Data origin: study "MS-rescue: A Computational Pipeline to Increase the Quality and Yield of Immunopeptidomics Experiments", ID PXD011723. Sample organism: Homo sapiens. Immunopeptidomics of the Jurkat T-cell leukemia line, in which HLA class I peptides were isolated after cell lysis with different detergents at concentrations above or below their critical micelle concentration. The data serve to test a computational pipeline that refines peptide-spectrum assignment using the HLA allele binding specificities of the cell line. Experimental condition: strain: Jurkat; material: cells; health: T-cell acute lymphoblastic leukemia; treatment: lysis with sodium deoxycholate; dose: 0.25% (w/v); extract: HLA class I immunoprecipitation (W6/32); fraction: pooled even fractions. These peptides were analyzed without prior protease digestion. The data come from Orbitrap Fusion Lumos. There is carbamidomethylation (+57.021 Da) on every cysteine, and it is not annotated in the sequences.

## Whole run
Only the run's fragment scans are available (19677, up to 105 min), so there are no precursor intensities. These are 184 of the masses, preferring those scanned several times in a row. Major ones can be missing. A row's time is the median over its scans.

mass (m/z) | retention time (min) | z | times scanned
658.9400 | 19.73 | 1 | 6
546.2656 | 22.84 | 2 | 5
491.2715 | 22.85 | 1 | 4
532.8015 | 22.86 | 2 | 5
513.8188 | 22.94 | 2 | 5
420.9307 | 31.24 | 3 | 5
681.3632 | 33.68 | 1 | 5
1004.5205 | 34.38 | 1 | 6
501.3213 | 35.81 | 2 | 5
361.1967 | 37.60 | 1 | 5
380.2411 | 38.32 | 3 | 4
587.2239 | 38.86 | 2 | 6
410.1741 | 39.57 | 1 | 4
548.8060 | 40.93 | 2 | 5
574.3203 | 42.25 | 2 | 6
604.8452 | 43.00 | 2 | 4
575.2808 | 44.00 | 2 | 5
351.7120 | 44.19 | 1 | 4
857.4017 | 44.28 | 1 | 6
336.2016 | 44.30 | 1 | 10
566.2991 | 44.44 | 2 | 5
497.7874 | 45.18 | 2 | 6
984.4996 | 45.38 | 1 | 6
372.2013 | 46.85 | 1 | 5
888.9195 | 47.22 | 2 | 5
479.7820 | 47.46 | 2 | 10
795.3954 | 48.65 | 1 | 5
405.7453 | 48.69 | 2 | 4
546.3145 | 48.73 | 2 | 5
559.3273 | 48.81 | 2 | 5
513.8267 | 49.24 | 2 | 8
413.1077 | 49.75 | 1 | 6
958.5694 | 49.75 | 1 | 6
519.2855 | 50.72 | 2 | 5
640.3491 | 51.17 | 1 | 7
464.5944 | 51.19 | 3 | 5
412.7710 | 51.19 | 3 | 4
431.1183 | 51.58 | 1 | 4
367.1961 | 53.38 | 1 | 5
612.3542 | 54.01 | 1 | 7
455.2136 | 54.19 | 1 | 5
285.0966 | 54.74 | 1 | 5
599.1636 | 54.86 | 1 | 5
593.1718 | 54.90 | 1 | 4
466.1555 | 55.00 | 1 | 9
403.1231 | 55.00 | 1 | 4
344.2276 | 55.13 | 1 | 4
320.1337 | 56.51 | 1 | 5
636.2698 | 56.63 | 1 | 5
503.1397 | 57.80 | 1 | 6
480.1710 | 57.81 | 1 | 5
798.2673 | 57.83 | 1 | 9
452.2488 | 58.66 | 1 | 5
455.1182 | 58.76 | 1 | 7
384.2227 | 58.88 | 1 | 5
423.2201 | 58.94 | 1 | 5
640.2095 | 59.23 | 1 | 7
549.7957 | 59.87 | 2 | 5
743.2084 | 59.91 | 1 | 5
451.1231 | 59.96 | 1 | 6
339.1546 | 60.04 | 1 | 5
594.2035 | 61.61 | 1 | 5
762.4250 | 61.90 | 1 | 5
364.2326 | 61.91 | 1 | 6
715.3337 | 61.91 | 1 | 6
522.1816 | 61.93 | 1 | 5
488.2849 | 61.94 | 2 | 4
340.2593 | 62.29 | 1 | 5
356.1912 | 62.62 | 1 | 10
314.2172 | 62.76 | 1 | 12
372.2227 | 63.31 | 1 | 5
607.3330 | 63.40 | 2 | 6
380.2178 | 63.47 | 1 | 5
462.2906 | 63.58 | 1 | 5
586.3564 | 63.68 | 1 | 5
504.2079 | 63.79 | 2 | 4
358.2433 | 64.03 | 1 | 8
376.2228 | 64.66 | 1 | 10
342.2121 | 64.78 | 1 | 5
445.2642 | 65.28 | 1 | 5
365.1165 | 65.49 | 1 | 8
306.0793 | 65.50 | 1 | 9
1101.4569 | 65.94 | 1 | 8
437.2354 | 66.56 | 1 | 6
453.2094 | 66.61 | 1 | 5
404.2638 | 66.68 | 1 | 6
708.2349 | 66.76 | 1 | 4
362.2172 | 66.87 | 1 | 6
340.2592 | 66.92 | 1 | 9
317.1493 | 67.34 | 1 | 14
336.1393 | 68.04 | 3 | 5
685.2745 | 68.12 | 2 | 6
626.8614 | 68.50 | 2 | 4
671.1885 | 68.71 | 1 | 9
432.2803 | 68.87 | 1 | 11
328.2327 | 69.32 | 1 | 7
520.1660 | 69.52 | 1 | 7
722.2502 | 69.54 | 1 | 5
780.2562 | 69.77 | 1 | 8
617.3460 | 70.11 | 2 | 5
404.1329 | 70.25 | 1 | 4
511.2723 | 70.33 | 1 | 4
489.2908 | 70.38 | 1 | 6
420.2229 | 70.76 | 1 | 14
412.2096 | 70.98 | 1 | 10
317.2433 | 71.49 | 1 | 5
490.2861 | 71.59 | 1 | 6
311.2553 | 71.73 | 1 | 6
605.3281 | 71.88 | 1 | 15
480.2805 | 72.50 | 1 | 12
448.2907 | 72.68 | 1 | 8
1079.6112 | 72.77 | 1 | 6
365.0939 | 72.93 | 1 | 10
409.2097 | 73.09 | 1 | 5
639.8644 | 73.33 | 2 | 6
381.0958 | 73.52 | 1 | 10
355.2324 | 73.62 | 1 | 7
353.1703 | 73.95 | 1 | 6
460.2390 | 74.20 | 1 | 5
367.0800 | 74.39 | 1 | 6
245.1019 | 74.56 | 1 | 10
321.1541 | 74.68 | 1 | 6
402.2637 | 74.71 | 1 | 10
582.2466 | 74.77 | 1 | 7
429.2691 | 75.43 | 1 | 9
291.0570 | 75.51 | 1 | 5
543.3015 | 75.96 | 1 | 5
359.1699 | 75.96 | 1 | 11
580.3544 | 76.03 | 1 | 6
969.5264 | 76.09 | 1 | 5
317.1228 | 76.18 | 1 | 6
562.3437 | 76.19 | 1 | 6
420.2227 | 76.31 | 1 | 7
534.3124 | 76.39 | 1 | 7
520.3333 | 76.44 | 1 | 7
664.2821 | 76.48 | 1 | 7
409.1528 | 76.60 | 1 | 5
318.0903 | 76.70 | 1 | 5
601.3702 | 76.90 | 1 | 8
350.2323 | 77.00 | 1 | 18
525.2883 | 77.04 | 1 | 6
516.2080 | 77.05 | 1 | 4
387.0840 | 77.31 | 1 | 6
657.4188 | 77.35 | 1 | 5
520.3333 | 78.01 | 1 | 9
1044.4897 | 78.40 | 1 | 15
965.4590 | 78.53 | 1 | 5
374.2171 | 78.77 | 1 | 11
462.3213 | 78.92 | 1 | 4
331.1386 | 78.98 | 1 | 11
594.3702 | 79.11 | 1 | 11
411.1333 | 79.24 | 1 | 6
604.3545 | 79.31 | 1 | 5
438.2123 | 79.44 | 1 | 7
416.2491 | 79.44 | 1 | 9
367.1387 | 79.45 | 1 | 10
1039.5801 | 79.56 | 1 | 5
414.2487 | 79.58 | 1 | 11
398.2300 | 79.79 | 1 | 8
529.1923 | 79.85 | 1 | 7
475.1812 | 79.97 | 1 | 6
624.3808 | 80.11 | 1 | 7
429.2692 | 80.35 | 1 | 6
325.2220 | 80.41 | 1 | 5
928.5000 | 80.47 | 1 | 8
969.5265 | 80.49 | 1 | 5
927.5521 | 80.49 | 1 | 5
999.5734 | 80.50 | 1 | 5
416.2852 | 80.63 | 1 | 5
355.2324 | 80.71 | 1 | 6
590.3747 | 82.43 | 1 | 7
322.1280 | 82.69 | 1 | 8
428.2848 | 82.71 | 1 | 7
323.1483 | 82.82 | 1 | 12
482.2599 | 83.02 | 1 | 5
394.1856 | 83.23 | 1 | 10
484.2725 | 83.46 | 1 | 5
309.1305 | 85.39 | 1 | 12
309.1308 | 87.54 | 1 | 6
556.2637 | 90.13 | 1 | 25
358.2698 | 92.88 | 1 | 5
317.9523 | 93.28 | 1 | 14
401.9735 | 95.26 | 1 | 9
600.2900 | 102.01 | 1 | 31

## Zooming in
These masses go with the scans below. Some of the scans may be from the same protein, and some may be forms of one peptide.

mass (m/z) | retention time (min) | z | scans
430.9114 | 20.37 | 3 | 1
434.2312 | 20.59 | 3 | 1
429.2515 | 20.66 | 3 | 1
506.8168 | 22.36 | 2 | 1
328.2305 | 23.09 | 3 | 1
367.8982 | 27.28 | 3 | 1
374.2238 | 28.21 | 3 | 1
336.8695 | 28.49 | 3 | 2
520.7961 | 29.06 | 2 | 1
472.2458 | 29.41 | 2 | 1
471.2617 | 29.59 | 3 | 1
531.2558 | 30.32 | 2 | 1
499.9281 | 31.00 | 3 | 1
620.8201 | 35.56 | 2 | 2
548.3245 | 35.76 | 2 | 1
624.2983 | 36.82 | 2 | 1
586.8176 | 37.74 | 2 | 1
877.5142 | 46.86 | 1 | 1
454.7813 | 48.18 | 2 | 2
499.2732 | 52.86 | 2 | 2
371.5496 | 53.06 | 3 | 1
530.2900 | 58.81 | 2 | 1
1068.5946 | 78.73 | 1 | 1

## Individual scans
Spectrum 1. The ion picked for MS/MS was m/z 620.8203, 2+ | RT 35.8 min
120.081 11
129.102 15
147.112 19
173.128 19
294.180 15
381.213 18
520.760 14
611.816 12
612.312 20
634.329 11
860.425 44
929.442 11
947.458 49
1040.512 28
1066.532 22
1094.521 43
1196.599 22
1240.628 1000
Assignment: TVYRNPESFK [almost certain]
Source protein: HIG1 domain family member 2A, mitochondrial (HIGD2A, Q9BW72)
Identified fragments: y1 +K at 147.112 | y2 +F at 294.180 | y3 +S at 381.213 | y8 at 1040.512 | y8^2 at 520.760 | b5 at 634.329 | b7 +PE at 860.425 | b8 +S at 947.458 | b9 +F at 1094.521 | y1-18 at 129.102 | b8-18 at 929.442 | a2 at 173.128 | a9 at 1066.532 | parent-18^2 at 611.816 | parent at 1240.628 | Imm-F at 120.081

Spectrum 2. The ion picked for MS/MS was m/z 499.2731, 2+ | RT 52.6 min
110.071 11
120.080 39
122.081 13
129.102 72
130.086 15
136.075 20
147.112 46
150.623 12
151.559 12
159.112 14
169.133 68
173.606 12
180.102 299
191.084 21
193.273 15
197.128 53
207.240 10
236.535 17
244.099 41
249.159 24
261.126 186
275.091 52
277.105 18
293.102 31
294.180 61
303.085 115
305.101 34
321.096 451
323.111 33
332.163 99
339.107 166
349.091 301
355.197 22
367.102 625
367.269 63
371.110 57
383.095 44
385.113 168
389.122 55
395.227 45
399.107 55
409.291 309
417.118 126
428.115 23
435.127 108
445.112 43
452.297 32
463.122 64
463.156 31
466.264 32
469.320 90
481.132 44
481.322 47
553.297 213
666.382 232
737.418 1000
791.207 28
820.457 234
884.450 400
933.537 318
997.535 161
Assignment: LM(+15.99)AISATFK [almost certain]
Source protein: ER membrane protein complex subunit 4 (EMC4, Q5J8M3)
Identified fragments: y1 +K at 147.112 | y2 +F at 294.180 | y3 +T at 395.227 | y4 +A at 466.264 | y5 +S at 553.297 | y6 +I at 666.382 | y7 +A at 737.418 | y8 +M(+15.99) at 884.450 | b2 +LM(+15.99) at 261.126 | b3 +A at 332.163 | y1-18 at 129.102 | y1-17 at 130.086 | y8-64 at 820.457 | b2-64 at 197.128 | parent at 997.535 | Imm-F at 120.080

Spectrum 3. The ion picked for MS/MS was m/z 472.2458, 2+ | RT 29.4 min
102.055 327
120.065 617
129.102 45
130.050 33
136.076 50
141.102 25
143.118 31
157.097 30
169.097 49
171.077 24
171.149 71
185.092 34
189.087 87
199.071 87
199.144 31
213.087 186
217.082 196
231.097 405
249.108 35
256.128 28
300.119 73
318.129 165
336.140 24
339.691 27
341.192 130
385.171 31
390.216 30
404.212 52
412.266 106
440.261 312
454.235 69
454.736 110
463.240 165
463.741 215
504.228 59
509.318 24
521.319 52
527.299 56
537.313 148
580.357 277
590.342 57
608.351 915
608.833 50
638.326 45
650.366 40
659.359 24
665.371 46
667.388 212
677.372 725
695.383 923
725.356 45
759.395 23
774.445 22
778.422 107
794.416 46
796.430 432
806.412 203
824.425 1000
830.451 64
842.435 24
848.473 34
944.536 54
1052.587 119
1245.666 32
Assignment: SPRVPASET [almost certain]
Source protein: Steroid receptor RNA activator 1 (SRA1, Q9HD15)
Identified fragments: y1 +T at 120.065 | y2 +E at 249.108 | y3 +S at 336.140 | y5 +PA at 504.228 | y7 +RV at 759.395 | b2 +SP at 185.092 | b3 +R at 341.192 | b4 +V at 440.261 | b5 +P at 537.313 | b6 +A at 608.351 | b7 +S at 695.383 | b8 +E at 824.425 | y1-18 at 102.055 | y2-18 at 231.097 | y3-18 at 318.129 | b6-18 at 590.342 | b7-18 at 677.372 | b8-18 at 806.412 | a2 at 157.097 | a4 at 412.266 | a5 at 509.318 | a6 at 580.357 | a7 at 667.388 | a8 at 796.430 | parent-18^2 at 463.240 | internal PA-28 at 141.102 | internal PA at 169.097 | internal SE-28 at 189.087 | internal SE-18 at 199.071 | internal SE at 217.082 | internal PAS at 256.128 | internal PASE at 385.171 | internal PRVPA at 521.319

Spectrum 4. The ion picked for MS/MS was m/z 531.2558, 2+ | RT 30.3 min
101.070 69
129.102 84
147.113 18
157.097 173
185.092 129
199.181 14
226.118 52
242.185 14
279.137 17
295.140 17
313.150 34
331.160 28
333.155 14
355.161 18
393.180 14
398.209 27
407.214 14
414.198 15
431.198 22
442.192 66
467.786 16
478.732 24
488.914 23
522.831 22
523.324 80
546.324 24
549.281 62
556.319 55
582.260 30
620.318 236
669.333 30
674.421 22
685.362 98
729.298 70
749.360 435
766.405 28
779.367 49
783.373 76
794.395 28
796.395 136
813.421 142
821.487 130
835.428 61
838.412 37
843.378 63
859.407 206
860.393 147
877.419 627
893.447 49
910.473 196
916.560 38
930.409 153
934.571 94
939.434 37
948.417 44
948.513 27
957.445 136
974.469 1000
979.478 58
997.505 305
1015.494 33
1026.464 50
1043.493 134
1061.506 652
Assignment: SPQEARNM(+15.99)L [almost certain]
Source protein: Cleavage stimulation factor subunit 2 (CSTF2, P33240)
Identified fragments: y2 +M(+15.99)L at 279.137 | y3 +N at 393.180 | y4 +R at 549.281 | y5 +A at 620.318 | y6 +E at 749.360 | y7 +Q at 877.419 | y8 +P at 974.469 | b2 +SP at 185.092 | b3 +Q at 313.150 | b4 +E at 442.192 | b6 +AR at 669.333 | b7 +N at 783.373 | b8 +M(+15.99) at 930.409 | y5-64 at 556.319 | y6-64 at 685.362 | y7-64 at 813.421 | y7-18 at 859.407 | y7-17 at 860.393 | y8-64 at 910.473 | y8-17 at 957.445 | y8-18^2 at 478.732 | b3-18 at 295.140 | a2 at 157.097 | a4 at 414.198 | parent at 1061.506 | internal PQ at 226.118 | internal PQE at 355.161 | Imm-Q at 101.070

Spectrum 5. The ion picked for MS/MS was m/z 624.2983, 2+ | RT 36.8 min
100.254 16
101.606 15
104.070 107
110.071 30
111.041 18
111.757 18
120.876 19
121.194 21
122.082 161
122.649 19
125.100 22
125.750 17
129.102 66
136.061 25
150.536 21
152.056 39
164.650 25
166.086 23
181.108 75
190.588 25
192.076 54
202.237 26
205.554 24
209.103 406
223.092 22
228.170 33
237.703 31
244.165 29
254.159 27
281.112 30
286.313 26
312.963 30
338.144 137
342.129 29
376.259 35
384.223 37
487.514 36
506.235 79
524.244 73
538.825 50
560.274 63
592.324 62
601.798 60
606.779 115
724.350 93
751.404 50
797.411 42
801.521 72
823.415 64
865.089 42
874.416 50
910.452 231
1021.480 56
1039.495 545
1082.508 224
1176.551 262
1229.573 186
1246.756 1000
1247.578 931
Assignment: AHESVVKSEDF [almost certain]
Source protein: Cytochrome c oxidase subunit 4 isoform 1, mitochondrial (COX4I1, P13073)
Identified fragments: y1 +F at 166.086 | y2 +D at 281.112 | y6 at 724.350 | y7 +V at 823.415 | y8 +S at 910.452 | y9 +E at 1039.495 | y10 +H at 1176.551 | b2 +AH at 209.103 | b3 +E at 338.144 | b5 +SV at 524.244 | b7 +VK at 751.404 | b10 +SED at 1082.508 | y9-18 at 1021.480 | b5-18 at 506.235 | a2 at 181.108 | Imm-H at 110.071

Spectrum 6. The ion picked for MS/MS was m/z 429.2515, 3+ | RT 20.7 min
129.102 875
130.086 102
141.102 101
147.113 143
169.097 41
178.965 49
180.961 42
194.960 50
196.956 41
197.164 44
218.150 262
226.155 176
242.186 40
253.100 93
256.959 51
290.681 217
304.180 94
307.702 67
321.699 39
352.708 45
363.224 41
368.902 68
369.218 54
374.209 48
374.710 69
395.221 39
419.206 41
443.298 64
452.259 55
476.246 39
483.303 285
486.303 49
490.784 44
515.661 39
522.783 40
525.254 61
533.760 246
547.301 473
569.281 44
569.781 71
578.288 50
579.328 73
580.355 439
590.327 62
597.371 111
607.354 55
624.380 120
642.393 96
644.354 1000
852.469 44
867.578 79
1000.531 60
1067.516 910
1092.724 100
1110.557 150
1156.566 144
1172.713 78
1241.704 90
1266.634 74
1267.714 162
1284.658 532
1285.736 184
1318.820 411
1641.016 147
Assignment: KIKNGTPPM(+15.99)RK [almost certain]
Source protein: Splicing factor 3B subunit 1 (SF3B1, O75533)
Identified fragments: y1 +K at 147.113 | y4 +PM(+15.99)R at 547.301 | y5 +P at 644.354 | y9^2 at 522.783 | y10^2 +I at 579.328 | b2 +KI at 242.186 | b6 at 642.393 | b6^2 at 321.699 | y1-18 at 129.102 | y1-17 at 130.086 | y4-64 at 483.303 | y5-64 at 580.355 | y8-64 at 852.469 | y9-64^2 at 490.784 | b6-18 at 624.380 | parent at 1285.736

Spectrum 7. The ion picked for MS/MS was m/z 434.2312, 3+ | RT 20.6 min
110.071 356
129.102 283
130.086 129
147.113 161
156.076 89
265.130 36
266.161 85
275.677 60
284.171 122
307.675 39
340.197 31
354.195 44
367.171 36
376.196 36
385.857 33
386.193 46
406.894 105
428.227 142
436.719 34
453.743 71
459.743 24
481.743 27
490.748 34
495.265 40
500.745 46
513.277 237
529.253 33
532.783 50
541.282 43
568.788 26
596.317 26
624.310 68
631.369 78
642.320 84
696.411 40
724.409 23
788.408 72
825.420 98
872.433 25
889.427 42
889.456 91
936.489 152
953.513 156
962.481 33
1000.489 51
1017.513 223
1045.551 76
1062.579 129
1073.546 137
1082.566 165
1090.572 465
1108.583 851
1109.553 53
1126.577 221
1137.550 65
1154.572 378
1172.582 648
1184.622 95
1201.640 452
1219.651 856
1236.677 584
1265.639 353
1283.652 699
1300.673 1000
Assignment: KM(+15.99)RNLETQHK [almost certain]
Source protein: CCAAT/enhancer-binding protein beta (CEBPB, P17676)
Identified fragments: y1 +K at 147.113 | y2 +H at 284.171 | y4 +TQ at 513.277 | y5 +E at 642.320 | y9 at 1172.582 | b6 at 788.408 | b7 +T at 889.456 | b8 +Q at 1017.513 | b9 +H at 1154.572 | y1-18 at 129.102 | y1-17 at 130.086 | y2-18 at 266.161 | y4-18 at 495.265 | y5-18 at 624.310 | y9-64 at 1108.583 | b4-17 at 529.253 | b4-17^2 at 265.130 | b6-64 at 724.409 | b6-17^2 at 386.193 | b7-17 at 872.433 | b7-17^2 at 436.719 | b8-64 at 953.513 | b8-17 at 1000.489 | b8-17^2 at 500.745 | b9-64 at 1090.572 | b9-17 at 1137.550 | b9-18^2 at 568.788 | a9 at 1126.577 | parent-18^3 at 428.227 | parent at 1300.673 | internal TQH at 367.171 | Imm-H at 110.071

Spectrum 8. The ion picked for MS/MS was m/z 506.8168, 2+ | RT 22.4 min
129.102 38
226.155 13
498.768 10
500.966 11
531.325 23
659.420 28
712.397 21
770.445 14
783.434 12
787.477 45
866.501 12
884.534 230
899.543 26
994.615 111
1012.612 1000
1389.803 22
Assignment: KPQKERKV [more likely than not]; or KPQKSGRVL [less likely]
The evidence is split between these peptides.
Identified fragments for the leading candidate: y4 at 531.325 | y5 +K at 659.420 | y6 +Q at 787.477 | y7 +P at 884.534 | b2 +KP at 226.155 | y6-17 at 770.445

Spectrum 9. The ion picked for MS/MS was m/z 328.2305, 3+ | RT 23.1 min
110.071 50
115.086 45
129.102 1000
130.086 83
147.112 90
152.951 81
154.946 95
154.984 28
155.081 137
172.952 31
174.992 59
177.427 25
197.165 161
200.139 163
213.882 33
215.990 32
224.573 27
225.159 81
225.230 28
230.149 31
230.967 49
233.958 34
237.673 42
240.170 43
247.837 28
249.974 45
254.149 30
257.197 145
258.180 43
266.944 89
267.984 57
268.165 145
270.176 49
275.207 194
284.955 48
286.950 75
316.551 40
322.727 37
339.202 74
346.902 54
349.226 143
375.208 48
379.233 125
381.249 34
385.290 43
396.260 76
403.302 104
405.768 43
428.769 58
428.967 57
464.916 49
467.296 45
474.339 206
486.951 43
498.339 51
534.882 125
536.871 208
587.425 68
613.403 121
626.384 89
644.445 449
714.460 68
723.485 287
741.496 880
Assignment: KLPGIAKKK [almost certain]
Source protein: Reticulon-3 (RTN3, O95197)
Identified fragments: y1 +K at 147.112 | y2 +K at 275.207 | y3 +K at 403.302 | y4 +A at 474.339 | y4^2 at 237.673 | y5 +I at 587.425 | y6 +G at 644.445 | y6^2 at 322.727 | y7 +P at 741.496 | y7^3 at 247.837 | b4 at 396.260 | y1-18 at 129.102 | y1-17 at 130.086 | y2-18 at 257.197 | y2-17 at 258.180 | y3-18 at 385.290 | b2-17 at 225.159 | b4-17 at 379.233 | internal LPG at 268.165 | internal PGIA at 339.202 | internal LPGI at 381.249 | internal PGIAK at 467.296

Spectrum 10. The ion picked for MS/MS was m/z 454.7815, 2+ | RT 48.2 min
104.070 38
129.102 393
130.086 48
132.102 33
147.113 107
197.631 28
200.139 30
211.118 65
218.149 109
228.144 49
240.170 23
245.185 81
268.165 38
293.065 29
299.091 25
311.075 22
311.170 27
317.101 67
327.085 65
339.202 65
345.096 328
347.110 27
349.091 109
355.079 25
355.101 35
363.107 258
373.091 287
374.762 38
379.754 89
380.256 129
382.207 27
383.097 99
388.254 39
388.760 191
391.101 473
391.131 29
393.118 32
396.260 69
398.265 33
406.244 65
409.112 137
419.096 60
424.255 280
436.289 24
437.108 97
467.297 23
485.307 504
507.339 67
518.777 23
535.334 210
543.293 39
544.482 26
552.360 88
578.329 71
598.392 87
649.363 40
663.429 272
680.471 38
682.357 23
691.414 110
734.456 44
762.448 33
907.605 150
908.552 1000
Assignment: (-17.03)-QAKLPGIAK [almost certain]
Source protein: Reticulon-3 (RTN3, O95197)
Identified fragments: y1 +K at 147.113 | y2 +A at 218.149 | y4 +GI at 388.254 | y5 +P at 485.307 | y6 +L at 598.392 | b3 +(-17.03)-QAK at 311.170 | b4 +L at 424.255 | b6 +PG at 578.329 | b7 +I at 691.414 | b8 +A at 762.448 | y1-18 at 129.102 | y1-17 at 130.086 | y2-18 at 200.139 | b4-18 at 406.244 | a4 at 396.260 | a8 at 734.456 | parent at 908.552 | internal LPG at 268.165 | internal PGIA at 339.202

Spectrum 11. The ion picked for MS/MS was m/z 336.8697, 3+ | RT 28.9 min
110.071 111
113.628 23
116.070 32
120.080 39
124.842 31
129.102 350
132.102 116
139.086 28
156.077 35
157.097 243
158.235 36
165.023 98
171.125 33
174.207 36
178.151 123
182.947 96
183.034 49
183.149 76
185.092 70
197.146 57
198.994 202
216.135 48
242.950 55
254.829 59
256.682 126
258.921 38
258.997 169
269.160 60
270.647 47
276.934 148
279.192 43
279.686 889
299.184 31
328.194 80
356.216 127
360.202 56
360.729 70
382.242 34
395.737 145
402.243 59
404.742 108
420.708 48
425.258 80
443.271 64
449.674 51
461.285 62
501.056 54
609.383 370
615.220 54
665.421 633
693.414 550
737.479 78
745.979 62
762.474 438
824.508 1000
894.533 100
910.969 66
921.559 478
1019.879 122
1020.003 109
Assignment: SPSKARLHL [almost certain]
Source protein: Coagulation factor VIII (F8, P00451)
Identified fragments: y1 +L at 132.102 | y2 +H at 269.160 | y3 +L at 382.242 | y5 +AR at 609.383 | y6 +K at 737.479 | y7 +S at 824.508 | y8 +P at 921.559 | y8^2 at 461.285 | b2 +SP at 185.092 | y6-17^2 at 360.729 | a2 at 157.097 | internal SKAR at 443.271 | Imm-H at 110.071

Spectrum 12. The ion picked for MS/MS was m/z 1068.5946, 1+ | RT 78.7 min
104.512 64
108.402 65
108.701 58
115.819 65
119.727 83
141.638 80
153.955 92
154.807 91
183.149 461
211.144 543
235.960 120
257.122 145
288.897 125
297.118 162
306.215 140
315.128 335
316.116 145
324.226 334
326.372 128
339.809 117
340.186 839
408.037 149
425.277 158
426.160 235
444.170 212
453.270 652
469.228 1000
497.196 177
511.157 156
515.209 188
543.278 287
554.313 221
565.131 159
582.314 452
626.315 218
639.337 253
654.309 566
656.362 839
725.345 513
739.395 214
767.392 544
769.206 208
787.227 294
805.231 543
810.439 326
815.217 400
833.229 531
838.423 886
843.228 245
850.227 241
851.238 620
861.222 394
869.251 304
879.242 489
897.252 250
Assignment: LPLEEGQAVL [almost certain]
Source protein: Protein-tyrosine kinase 2-beta (PTK2B, Q14289)
Identified fragments: b2 +LP at 211.144 | b3 +L at 324.226 | b4 +E at 453.270 | b5 +E at 582.314 | b6 +G at 639.337 | b7 +Q at 767.392 | b8 +A at 838.423 | a2 at 183.149 | a4 at 425.277 | a5 at 554.313 | a7 at 739.395 | a8 at 810.439 | internal GQA at 257.122 | internal EGQ-18 at 297.118 | internal EGQ at 315.128 | internal PLE at 340.186 | internal EEGQ at 444.170 | internal PLEE at 469.228 | internal PLEEGQ at 654.309

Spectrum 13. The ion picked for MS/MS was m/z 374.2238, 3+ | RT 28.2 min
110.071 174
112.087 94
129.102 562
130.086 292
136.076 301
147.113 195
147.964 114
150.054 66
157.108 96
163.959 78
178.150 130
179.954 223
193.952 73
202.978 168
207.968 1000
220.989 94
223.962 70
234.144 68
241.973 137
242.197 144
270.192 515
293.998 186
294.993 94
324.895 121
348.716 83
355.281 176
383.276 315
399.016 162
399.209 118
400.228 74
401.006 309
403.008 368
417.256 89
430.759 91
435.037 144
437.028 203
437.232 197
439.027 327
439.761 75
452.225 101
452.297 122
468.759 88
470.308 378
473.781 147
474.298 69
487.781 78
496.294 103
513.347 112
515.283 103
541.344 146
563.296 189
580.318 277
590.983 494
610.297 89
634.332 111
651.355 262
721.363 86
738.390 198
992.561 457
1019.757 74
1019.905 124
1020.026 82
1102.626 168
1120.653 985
Assignment: RLLSAYRNK [almost certain]
Source protein: Carbohydrate sulfotransferase 14 (CHST14, Q8NCH0)
Identified fragments: y1 +K at 147.113 | y3 +RN at 417.256 | y4 +Y at 580.318 | y5 +A at 651.355 | y6 +S at 738.390 | b2 +RL at 270.192 | b3 +L at 383.276 | b4 +S at 470.308 | b5 +A at 541.344 | b7^2 +YR at 430.759 | b8^2 +N at 487.781 | y1-18 at 129.102 | y1-17 at 130.086 | y3-17 at 400.228 | y4-17 at 563.296 | y5-17 at 634.332 | y6-17 at 721.363 | y8-18^2 at 473.781 | b4-18 at 452.297 | a2 at 242.197 | a3 at 355.281 | a5 at 513.347 | parent at 1120.653 | Imm-R-17 at 112.087 | Imm-Y at 136.076

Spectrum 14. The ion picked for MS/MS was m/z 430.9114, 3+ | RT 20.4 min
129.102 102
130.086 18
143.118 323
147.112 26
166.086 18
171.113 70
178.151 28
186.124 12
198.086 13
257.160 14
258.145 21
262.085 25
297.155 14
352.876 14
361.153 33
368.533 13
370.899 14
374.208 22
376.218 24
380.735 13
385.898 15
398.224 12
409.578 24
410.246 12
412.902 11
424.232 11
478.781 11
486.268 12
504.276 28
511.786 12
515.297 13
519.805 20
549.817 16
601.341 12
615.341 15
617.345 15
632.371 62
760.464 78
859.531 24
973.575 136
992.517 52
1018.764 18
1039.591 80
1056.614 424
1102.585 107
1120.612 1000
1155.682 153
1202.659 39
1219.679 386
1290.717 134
Assignment: AVM(+15.99)NVKKQTQK [almost certain]
Source protein: E3 ubiquitin-protein ligase RNF8 (RNF8, O76064)
Identified fragments: y1 +K at 147.112 | y3 +TQ at 376.218 | y4 +Q at 504.276 | y5 +K at 632.371 | y6 +K at 760.464 | y6^2 at 380.735 | y7 +V at 859.531 | y8 +N at 973.575 | y9 +M(+15.99) at 1120.612 | y9^3 at 374.208 | y10 +V at 1219.679 | b2 +AV at 171.113 | y1-18 at 129.102 | y1-17 at 130.086 | y2-18 at 257.160 | y2-17 at 258.145 | y4-18 at 486.268 | y5-17 at 615.341 | y8-17^2 at 478.781 | y9-64 at 1056.614 | y10-64 at 1155.682 | y10-17 at 1202.659 | y10-18^2 at 601.341 | a2 at 143.118 | parent-64^3 at 409.578 | parent at 1290.717 | internal M(+15.99)N at 262.085 | internal VM(+15.99)N at 361.153

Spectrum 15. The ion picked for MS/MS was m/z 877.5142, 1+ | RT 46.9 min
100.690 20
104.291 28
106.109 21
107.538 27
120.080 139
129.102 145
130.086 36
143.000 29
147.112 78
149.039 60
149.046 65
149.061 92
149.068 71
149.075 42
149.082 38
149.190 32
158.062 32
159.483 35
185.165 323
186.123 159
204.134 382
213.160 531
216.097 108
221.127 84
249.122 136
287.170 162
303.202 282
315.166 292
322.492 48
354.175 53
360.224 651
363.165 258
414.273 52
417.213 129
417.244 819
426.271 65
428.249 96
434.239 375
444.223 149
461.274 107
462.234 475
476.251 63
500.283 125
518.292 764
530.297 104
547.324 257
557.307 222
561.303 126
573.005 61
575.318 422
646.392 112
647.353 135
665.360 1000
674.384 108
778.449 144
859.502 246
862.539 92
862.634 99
Assignment: VIFTGGVGK [almost certain]
Source protein: Choline/ethanolaminephosphotransferase 1 (CEPT1, Q9Y6K0)
Identified fragments: y1 +K at 147.112 | y2 +G at 204.134 | y3 +V at 303.202 | y5 +GG at 417.244 | y7 +FT at 665.360 | y8 +I at 778.449 | b2 +VI at 213.160 | b3 +F at 360.224 | b4 +T at 461.274 | b5 +G at 518.292 | b6 +G at 575.318 | b7 +V at 674.384 | y1-18 at 129.102 | y2-18 at 186.123 | y7-18 at 647.353 | b5-18 at 500.283 | b6-18 at 557.307 | a2 at 185.165 | a6 at 547.324 | a7 at 646.392 | parent-18 at 859.502 | internal TGG at 216.097 | internal FT-28 at 221.127 | internal FT at 249.122 | internal TGGV at 315.166 | internal FTGG at 363.165 | Imm-F at 120.080

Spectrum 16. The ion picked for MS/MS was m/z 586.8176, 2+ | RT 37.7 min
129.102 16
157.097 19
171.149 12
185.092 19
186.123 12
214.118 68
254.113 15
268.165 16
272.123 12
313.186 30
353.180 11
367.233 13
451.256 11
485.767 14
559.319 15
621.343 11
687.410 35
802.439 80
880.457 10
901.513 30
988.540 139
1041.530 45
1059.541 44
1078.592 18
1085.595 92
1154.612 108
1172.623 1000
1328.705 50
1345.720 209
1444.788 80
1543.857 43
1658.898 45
Assignment: SPSVDKARAEL [almost certain]
Source protein: Lysine-specific demethylase 5D (KDM5D, Q9BY66)
Identified fragments: y5 at 559.319 | y6 +K at 687.410 | y7 +D at 802.439 | y8 +V at 901.513 | y8^2 at 451.256 | y9 +S at 988.540 | y10 +P at 1085.595 | b2 +SP at 185.092 | b3 +S at 272.123 | b10 at 1041.530 | y9-18^2 at 485.767 | b3-18 at 254.113 | b4-18 at 353.180 | a2 at 157.097 | parent at 1172.623

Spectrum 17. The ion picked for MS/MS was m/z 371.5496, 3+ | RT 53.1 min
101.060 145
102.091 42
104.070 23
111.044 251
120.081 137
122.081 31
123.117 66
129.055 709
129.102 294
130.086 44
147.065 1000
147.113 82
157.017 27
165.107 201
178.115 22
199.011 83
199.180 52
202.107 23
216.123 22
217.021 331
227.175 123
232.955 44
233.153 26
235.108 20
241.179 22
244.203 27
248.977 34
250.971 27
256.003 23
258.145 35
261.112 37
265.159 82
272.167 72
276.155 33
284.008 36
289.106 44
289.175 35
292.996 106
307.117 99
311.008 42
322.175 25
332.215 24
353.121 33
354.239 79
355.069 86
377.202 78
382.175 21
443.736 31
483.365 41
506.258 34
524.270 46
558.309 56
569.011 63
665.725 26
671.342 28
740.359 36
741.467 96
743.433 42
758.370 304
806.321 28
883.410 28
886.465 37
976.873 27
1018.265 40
Assignment: LLKSFFTEK [almost certain]
Source protein: Transmembrane emp24 domain-containing protein 3 (TMED3, Q9Y3Q3)
Identified fragments: y1 +K at 147.113 | y2 +E at 276.155 | y3 +T at 377.202 | y4 +F at 524.270 | y5 +F at 671.342 | y6 +S at 758.370 | y7 +K at 886.465 | y7^2 at 443.736 | b2 +LL at 227.175 | y1-18 at 129.102 | y1-17 at 130.086 | y2-18 at 258.145 | y4-18 at 506.258 | y6-18 at 740.359 | a2 at 199.180 | Imm-F at 120.081

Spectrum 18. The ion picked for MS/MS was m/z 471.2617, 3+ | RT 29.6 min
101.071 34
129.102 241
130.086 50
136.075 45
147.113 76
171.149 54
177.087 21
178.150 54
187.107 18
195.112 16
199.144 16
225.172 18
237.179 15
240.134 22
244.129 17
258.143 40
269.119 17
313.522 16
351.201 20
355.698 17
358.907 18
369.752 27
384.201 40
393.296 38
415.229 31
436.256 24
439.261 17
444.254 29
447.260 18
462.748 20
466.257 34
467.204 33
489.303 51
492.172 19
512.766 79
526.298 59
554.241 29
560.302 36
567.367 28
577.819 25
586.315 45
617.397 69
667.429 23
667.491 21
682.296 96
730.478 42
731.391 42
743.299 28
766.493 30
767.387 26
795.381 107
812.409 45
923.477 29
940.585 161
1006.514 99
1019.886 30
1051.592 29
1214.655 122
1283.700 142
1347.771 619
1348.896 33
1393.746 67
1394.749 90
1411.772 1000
Assignment: RM(+15.99)YSQLKTLQK [almost certain]
Source protein: Dynamin-binding protein (DNMBP, Q6XZF7)
Identified fragments: y1 +K at 147.113 | y4 +TLQ at 489.303 | y5 +K at 617.397 | y6 +L at 730.478 | b3 +RM(+15.99)Y at 467.204 | b4 +S at 554.241 | b5 +Q at 682.296 | b6 +L at 795.381 | b7 +K at 923.477 | b8^2 +T at 512.766 | y1-18 at 129.102 | y1-17 at 130.086 | y2-17 at 258.143 | b8-18 at 1006.514 | b9-18^2 at 560.302 | a6 at 767.387 | parent at 1411.772 | Imm-Q at 101.071 | Imm-Y at 136.075

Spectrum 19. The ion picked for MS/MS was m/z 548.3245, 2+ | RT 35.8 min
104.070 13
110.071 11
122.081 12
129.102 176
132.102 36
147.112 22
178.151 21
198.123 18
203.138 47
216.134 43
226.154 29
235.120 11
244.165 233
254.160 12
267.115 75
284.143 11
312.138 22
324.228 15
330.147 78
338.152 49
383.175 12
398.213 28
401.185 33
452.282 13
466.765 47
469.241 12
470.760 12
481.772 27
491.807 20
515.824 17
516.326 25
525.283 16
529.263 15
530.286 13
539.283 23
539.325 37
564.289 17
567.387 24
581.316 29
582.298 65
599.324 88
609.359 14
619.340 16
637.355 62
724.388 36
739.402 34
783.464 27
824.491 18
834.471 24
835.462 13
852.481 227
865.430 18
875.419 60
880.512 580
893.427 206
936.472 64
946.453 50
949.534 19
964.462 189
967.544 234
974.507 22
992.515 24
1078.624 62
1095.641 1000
Assignment: KSPSEPLIPK [almost certain]
Source protein: Cell division control protein 6 homolog (CDC6, Q99741)
Identified fragments: y1 +K at 147.112 | y2 +P at 244.165 | y5 +PLI at 567.387 | y7 +SE at 783.464 | y8 +P at 880.512 | y9 +S at 967.544 | b2 +KS at 216.134 | b5 +PSE at 529.263 | b7 +PL at 739.402 | b8 +I at 852.481 | b9 +P at 949.534 | y1-18 at 129.102 | y2-18 at 226.154 | b2-18 at 198.123 | b8-18 at 834.471 | b8-17 at 835.462 | a8 at 824.491 | parent at 1095.641 | internal PLI at 324.228 | internal PSEPLI at 637.355

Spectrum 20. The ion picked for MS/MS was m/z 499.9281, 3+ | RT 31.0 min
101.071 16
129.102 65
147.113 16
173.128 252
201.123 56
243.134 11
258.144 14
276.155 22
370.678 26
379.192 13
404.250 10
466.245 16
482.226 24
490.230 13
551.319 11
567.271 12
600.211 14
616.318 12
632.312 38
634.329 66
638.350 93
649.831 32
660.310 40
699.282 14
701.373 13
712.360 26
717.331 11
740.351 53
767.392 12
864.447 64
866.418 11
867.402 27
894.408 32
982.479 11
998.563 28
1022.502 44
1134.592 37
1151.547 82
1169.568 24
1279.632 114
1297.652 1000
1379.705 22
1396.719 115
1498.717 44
Against scan 1, this peptide measures about 257.14 Da heavier. Shared peaks include scan 1's b5 and y1. Shifted by that mass: scan 1's y2 to 551.319 (y4 here), y3 to 638.350 (y5 here), y8 to 1297.652 (y10 here).
Assignment: TVYRNPESFKEK [almost certain]
Source protein: HIG1 domain family member 2A, mitochondrial (HIGD2A, Q9BW72)
Identified fragments: y1 +K at 147.113 | y2 +E at 276.155 | y3 +K at 404.250 | y4 +F at 551.319 | y5 +S at 638.350 | y6 +E at 767.392 | y7 +P at 864.447 | y9 +RN at 1134.592 | y10 +Y at 1297.652 | y11 +V at 1396.719 | y11^3 at 466.245 | b2 +TV at 201.123 | b5 +YRN at 634.329 | y1-18 at 129.102 | y2-18 at 258.144 | y10-18 at 1279.632 | y11-17 at 1379.705 | b5-18 at 616.318 | a2 at 173.128

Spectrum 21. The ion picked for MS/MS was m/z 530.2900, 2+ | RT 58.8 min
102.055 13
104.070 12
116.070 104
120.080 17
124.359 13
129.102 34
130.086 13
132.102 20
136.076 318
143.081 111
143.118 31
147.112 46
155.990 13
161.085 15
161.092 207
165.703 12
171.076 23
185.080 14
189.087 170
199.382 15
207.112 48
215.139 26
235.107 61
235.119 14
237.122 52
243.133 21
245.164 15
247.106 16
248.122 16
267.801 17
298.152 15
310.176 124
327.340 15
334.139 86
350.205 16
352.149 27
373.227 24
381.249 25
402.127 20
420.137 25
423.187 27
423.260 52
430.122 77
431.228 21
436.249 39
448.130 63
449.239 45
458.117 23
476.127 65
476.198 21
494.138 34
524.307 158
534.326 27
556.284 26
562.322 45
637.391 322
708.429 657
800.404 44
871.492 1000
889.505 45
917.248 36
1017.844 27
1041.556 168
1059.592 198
Assignment: STYALTLYK [almost certain]
Source protein: Rab-like protein 2A (RABL2A, Q9UBK7) (or a close relative)
Identified fragments: y1 +K at 147.112 | y2 +Y at 310.176 | y3 +L at 423.260 | y4 +T at 524.307 | y5 +L at 637.391 | y6 +A at 708.429 | y7 +Y at 871.492 | y7^2 at 436.249 | b2 +ST at 189.087 | b3 +Y at 352.149 | b4 +A at 423.187 | y1-18 at 129.102 | y1-17 at 130.086 | b2-18 at 171.076 | b3-18 at 334.139 | a2 at 161.092 | internal YA-28 at 207.112 | internal LT at 215.139 | internal YA at 235.107 | internal TYAL at 449.239 | Imm-Y at 136.076

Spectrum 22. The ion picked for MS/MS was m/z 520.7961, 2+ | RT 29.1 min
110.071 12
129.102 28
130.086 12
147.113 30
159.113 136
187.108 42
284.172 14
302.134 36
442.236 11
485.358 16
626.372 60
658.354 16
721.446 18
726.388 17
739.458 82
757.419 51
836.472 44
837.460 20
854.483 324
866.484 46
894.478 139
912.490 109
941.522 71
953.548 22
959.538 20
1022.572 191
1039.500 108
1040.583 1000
Assignment: SVDLSRVHK [almost certain]
Source protein: Activating signal cointegrator 1 complex subunit 2 (ASCC2, Q9H1I8)
Identified fragments: y1 +K at 147.113 | y2 +H at 284.172 | y5 +SRV at 626.372 | y6 +L at 739.458 | y7 +D at 854.483 | y8 +V at 953.548 | b2 +SV at 187.108 | b3 +D at 302.134 | b6 +LSR at 658.354 | b7 +V at 757.419 | b8 +H at 894.478 | y1-18 at 129.102 | y1-17 at 130.086 | y6-18 at 721.446 | y7-18 at 836.472 | y7-17 at 837.460 | a2 at 159.113 | a8 at 866.484 | parent at 1040.583 | Imm-H at 110.071

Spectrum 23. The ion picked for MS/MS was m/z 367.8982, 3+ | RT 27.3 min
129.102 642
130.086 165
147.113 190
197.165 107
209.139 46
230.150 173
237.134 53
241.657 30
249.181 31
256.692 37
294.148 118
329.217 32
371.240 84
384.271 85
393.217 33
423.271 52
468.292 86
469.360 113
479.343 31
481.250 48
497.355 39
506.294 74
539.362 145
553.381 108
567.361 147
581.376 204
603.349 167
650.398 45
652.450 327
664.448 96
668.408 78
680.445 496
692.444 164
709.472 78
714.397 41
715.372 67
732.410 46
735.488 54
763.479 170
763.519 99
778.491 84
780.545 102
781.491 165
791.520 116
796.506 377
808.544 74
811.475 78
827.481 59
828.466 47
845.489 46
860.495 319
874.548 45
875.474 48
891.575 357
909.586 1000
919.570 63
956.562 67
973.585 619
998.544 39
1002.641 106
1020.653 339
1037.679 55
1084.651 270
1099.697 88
Assignment: KLTRPLVM(+15.99)K [almost certain]
Source protein: Copine-3 (CPNE3, O75131)
Identified fragments: y1 +K at 147.113 | y2 +M(+15.99) at 294.148 | y3 +V at 393.217 | y4 +L at 506.294 | y5 +P at 603.349 | y7 +TR at 860.495 | y8 +L at 973.585 | b6 at 709.472 | b7 +V at 808.544 | y1-18 at 129.102 | y1-17 at 130.086 | y2-64 at 230.150 | y3-64 at 329.217 | y7-64 at 796.506 | y8-64 at 909.586 | y8-17 at 956.562 | b4-17^2 at 241.657 | b6-17 at 692.444 | b7-17 at 791.520 | b8-64 at 891.575 | a7 at 780.545 | internal LTR at 371.240 | internal LTRP at 468.292

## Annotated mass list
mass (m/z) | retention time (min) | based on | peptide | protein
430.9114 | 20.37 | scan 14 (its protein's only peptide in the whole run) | AVM(+15.99)NVKKQTQK | RNF8 (rests on one peptide)
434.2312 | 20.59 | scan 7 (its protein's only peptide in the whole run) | KM(+15.99)RNLETQHK | CEBPB (rests on one peptide)
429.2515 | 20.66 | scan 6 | KIKNGTPPM(+15.99)RK | SF3B1
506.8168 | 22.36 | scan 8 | KPQKERKV (uncertain) | -
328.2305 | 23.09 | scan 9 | KLPGIAKKK | RTN3
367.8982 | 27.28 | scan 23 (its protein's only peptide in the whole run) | KLTRPLVM(+15.99)K | CPNE3 (rests on one peptide)
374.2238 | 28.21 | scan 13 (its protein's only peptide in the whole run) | RLLSAYRNK | CHST14 (rests on one peptide)
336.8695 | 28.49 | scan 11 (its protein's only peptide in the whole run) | SPSKARLHL | F8 (rests on one peptide)
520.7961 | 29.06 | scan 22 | SVDLSRVHK | ASCC2
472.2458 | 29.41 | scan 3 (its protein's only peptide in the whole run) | SPRVPASET | SRA1 (rests on one peptide)
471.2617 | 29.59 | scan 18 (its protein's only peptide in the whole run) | RM(+15.99)YSQLKTLQK | DNMBP (rests on one peptide)
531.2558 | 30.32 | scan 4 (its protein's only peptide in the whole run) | SPQEARNM(+15.99)L | CSTF2 (rests on one peptide)
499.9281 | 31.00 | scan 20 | TVYRNPESFKEK | HIGD2A
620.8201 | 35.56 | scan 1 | TVYRNPESFK | HIGD2A
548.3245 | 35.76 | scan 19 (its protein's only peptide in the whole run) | KSPSEPLIPK | CDC6 (rests on one peptide)
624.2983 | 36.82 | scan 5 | AHESVVKSEDF | COX4I1
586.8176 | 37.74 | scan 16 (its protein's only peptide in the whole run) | SPSVDKARAEL | KDM5D (rests on one peptide)
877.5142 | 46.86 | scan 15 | VIFTGGVGK | CEPT1
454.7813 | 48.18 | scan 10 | (-17.03)-QAKLPGIAK | RTN3
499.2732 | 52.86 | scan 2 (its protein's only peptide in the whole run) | LM(+15.99)AISATFK | EMC4 (rests on one peptide)
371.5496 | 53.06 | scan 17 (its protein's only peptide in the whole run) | LLKSFFTEK | TMED3 (rests on one peptide)
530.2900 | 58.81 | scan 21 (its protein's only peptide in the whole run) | STYALTLYK | RABL2A (or a close relative) (rests on one peptide)
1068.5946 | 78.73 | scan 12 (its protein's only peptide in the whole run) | LPLEEGQAVL | PTK2B (rests on one peptide)

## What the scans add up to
- Scans 1 and 20: 2 peptides of HIG1 domain family member 2A, mitochondrial (HIGD2A, Q9BW72). These scans cover residues 27-38 of its 106 residues.
- Scans 9 and 10: 2 peptides of Reticulon-3 (RTN3, O95197). These scans cover residues 1020-1030 of its 1032 residues.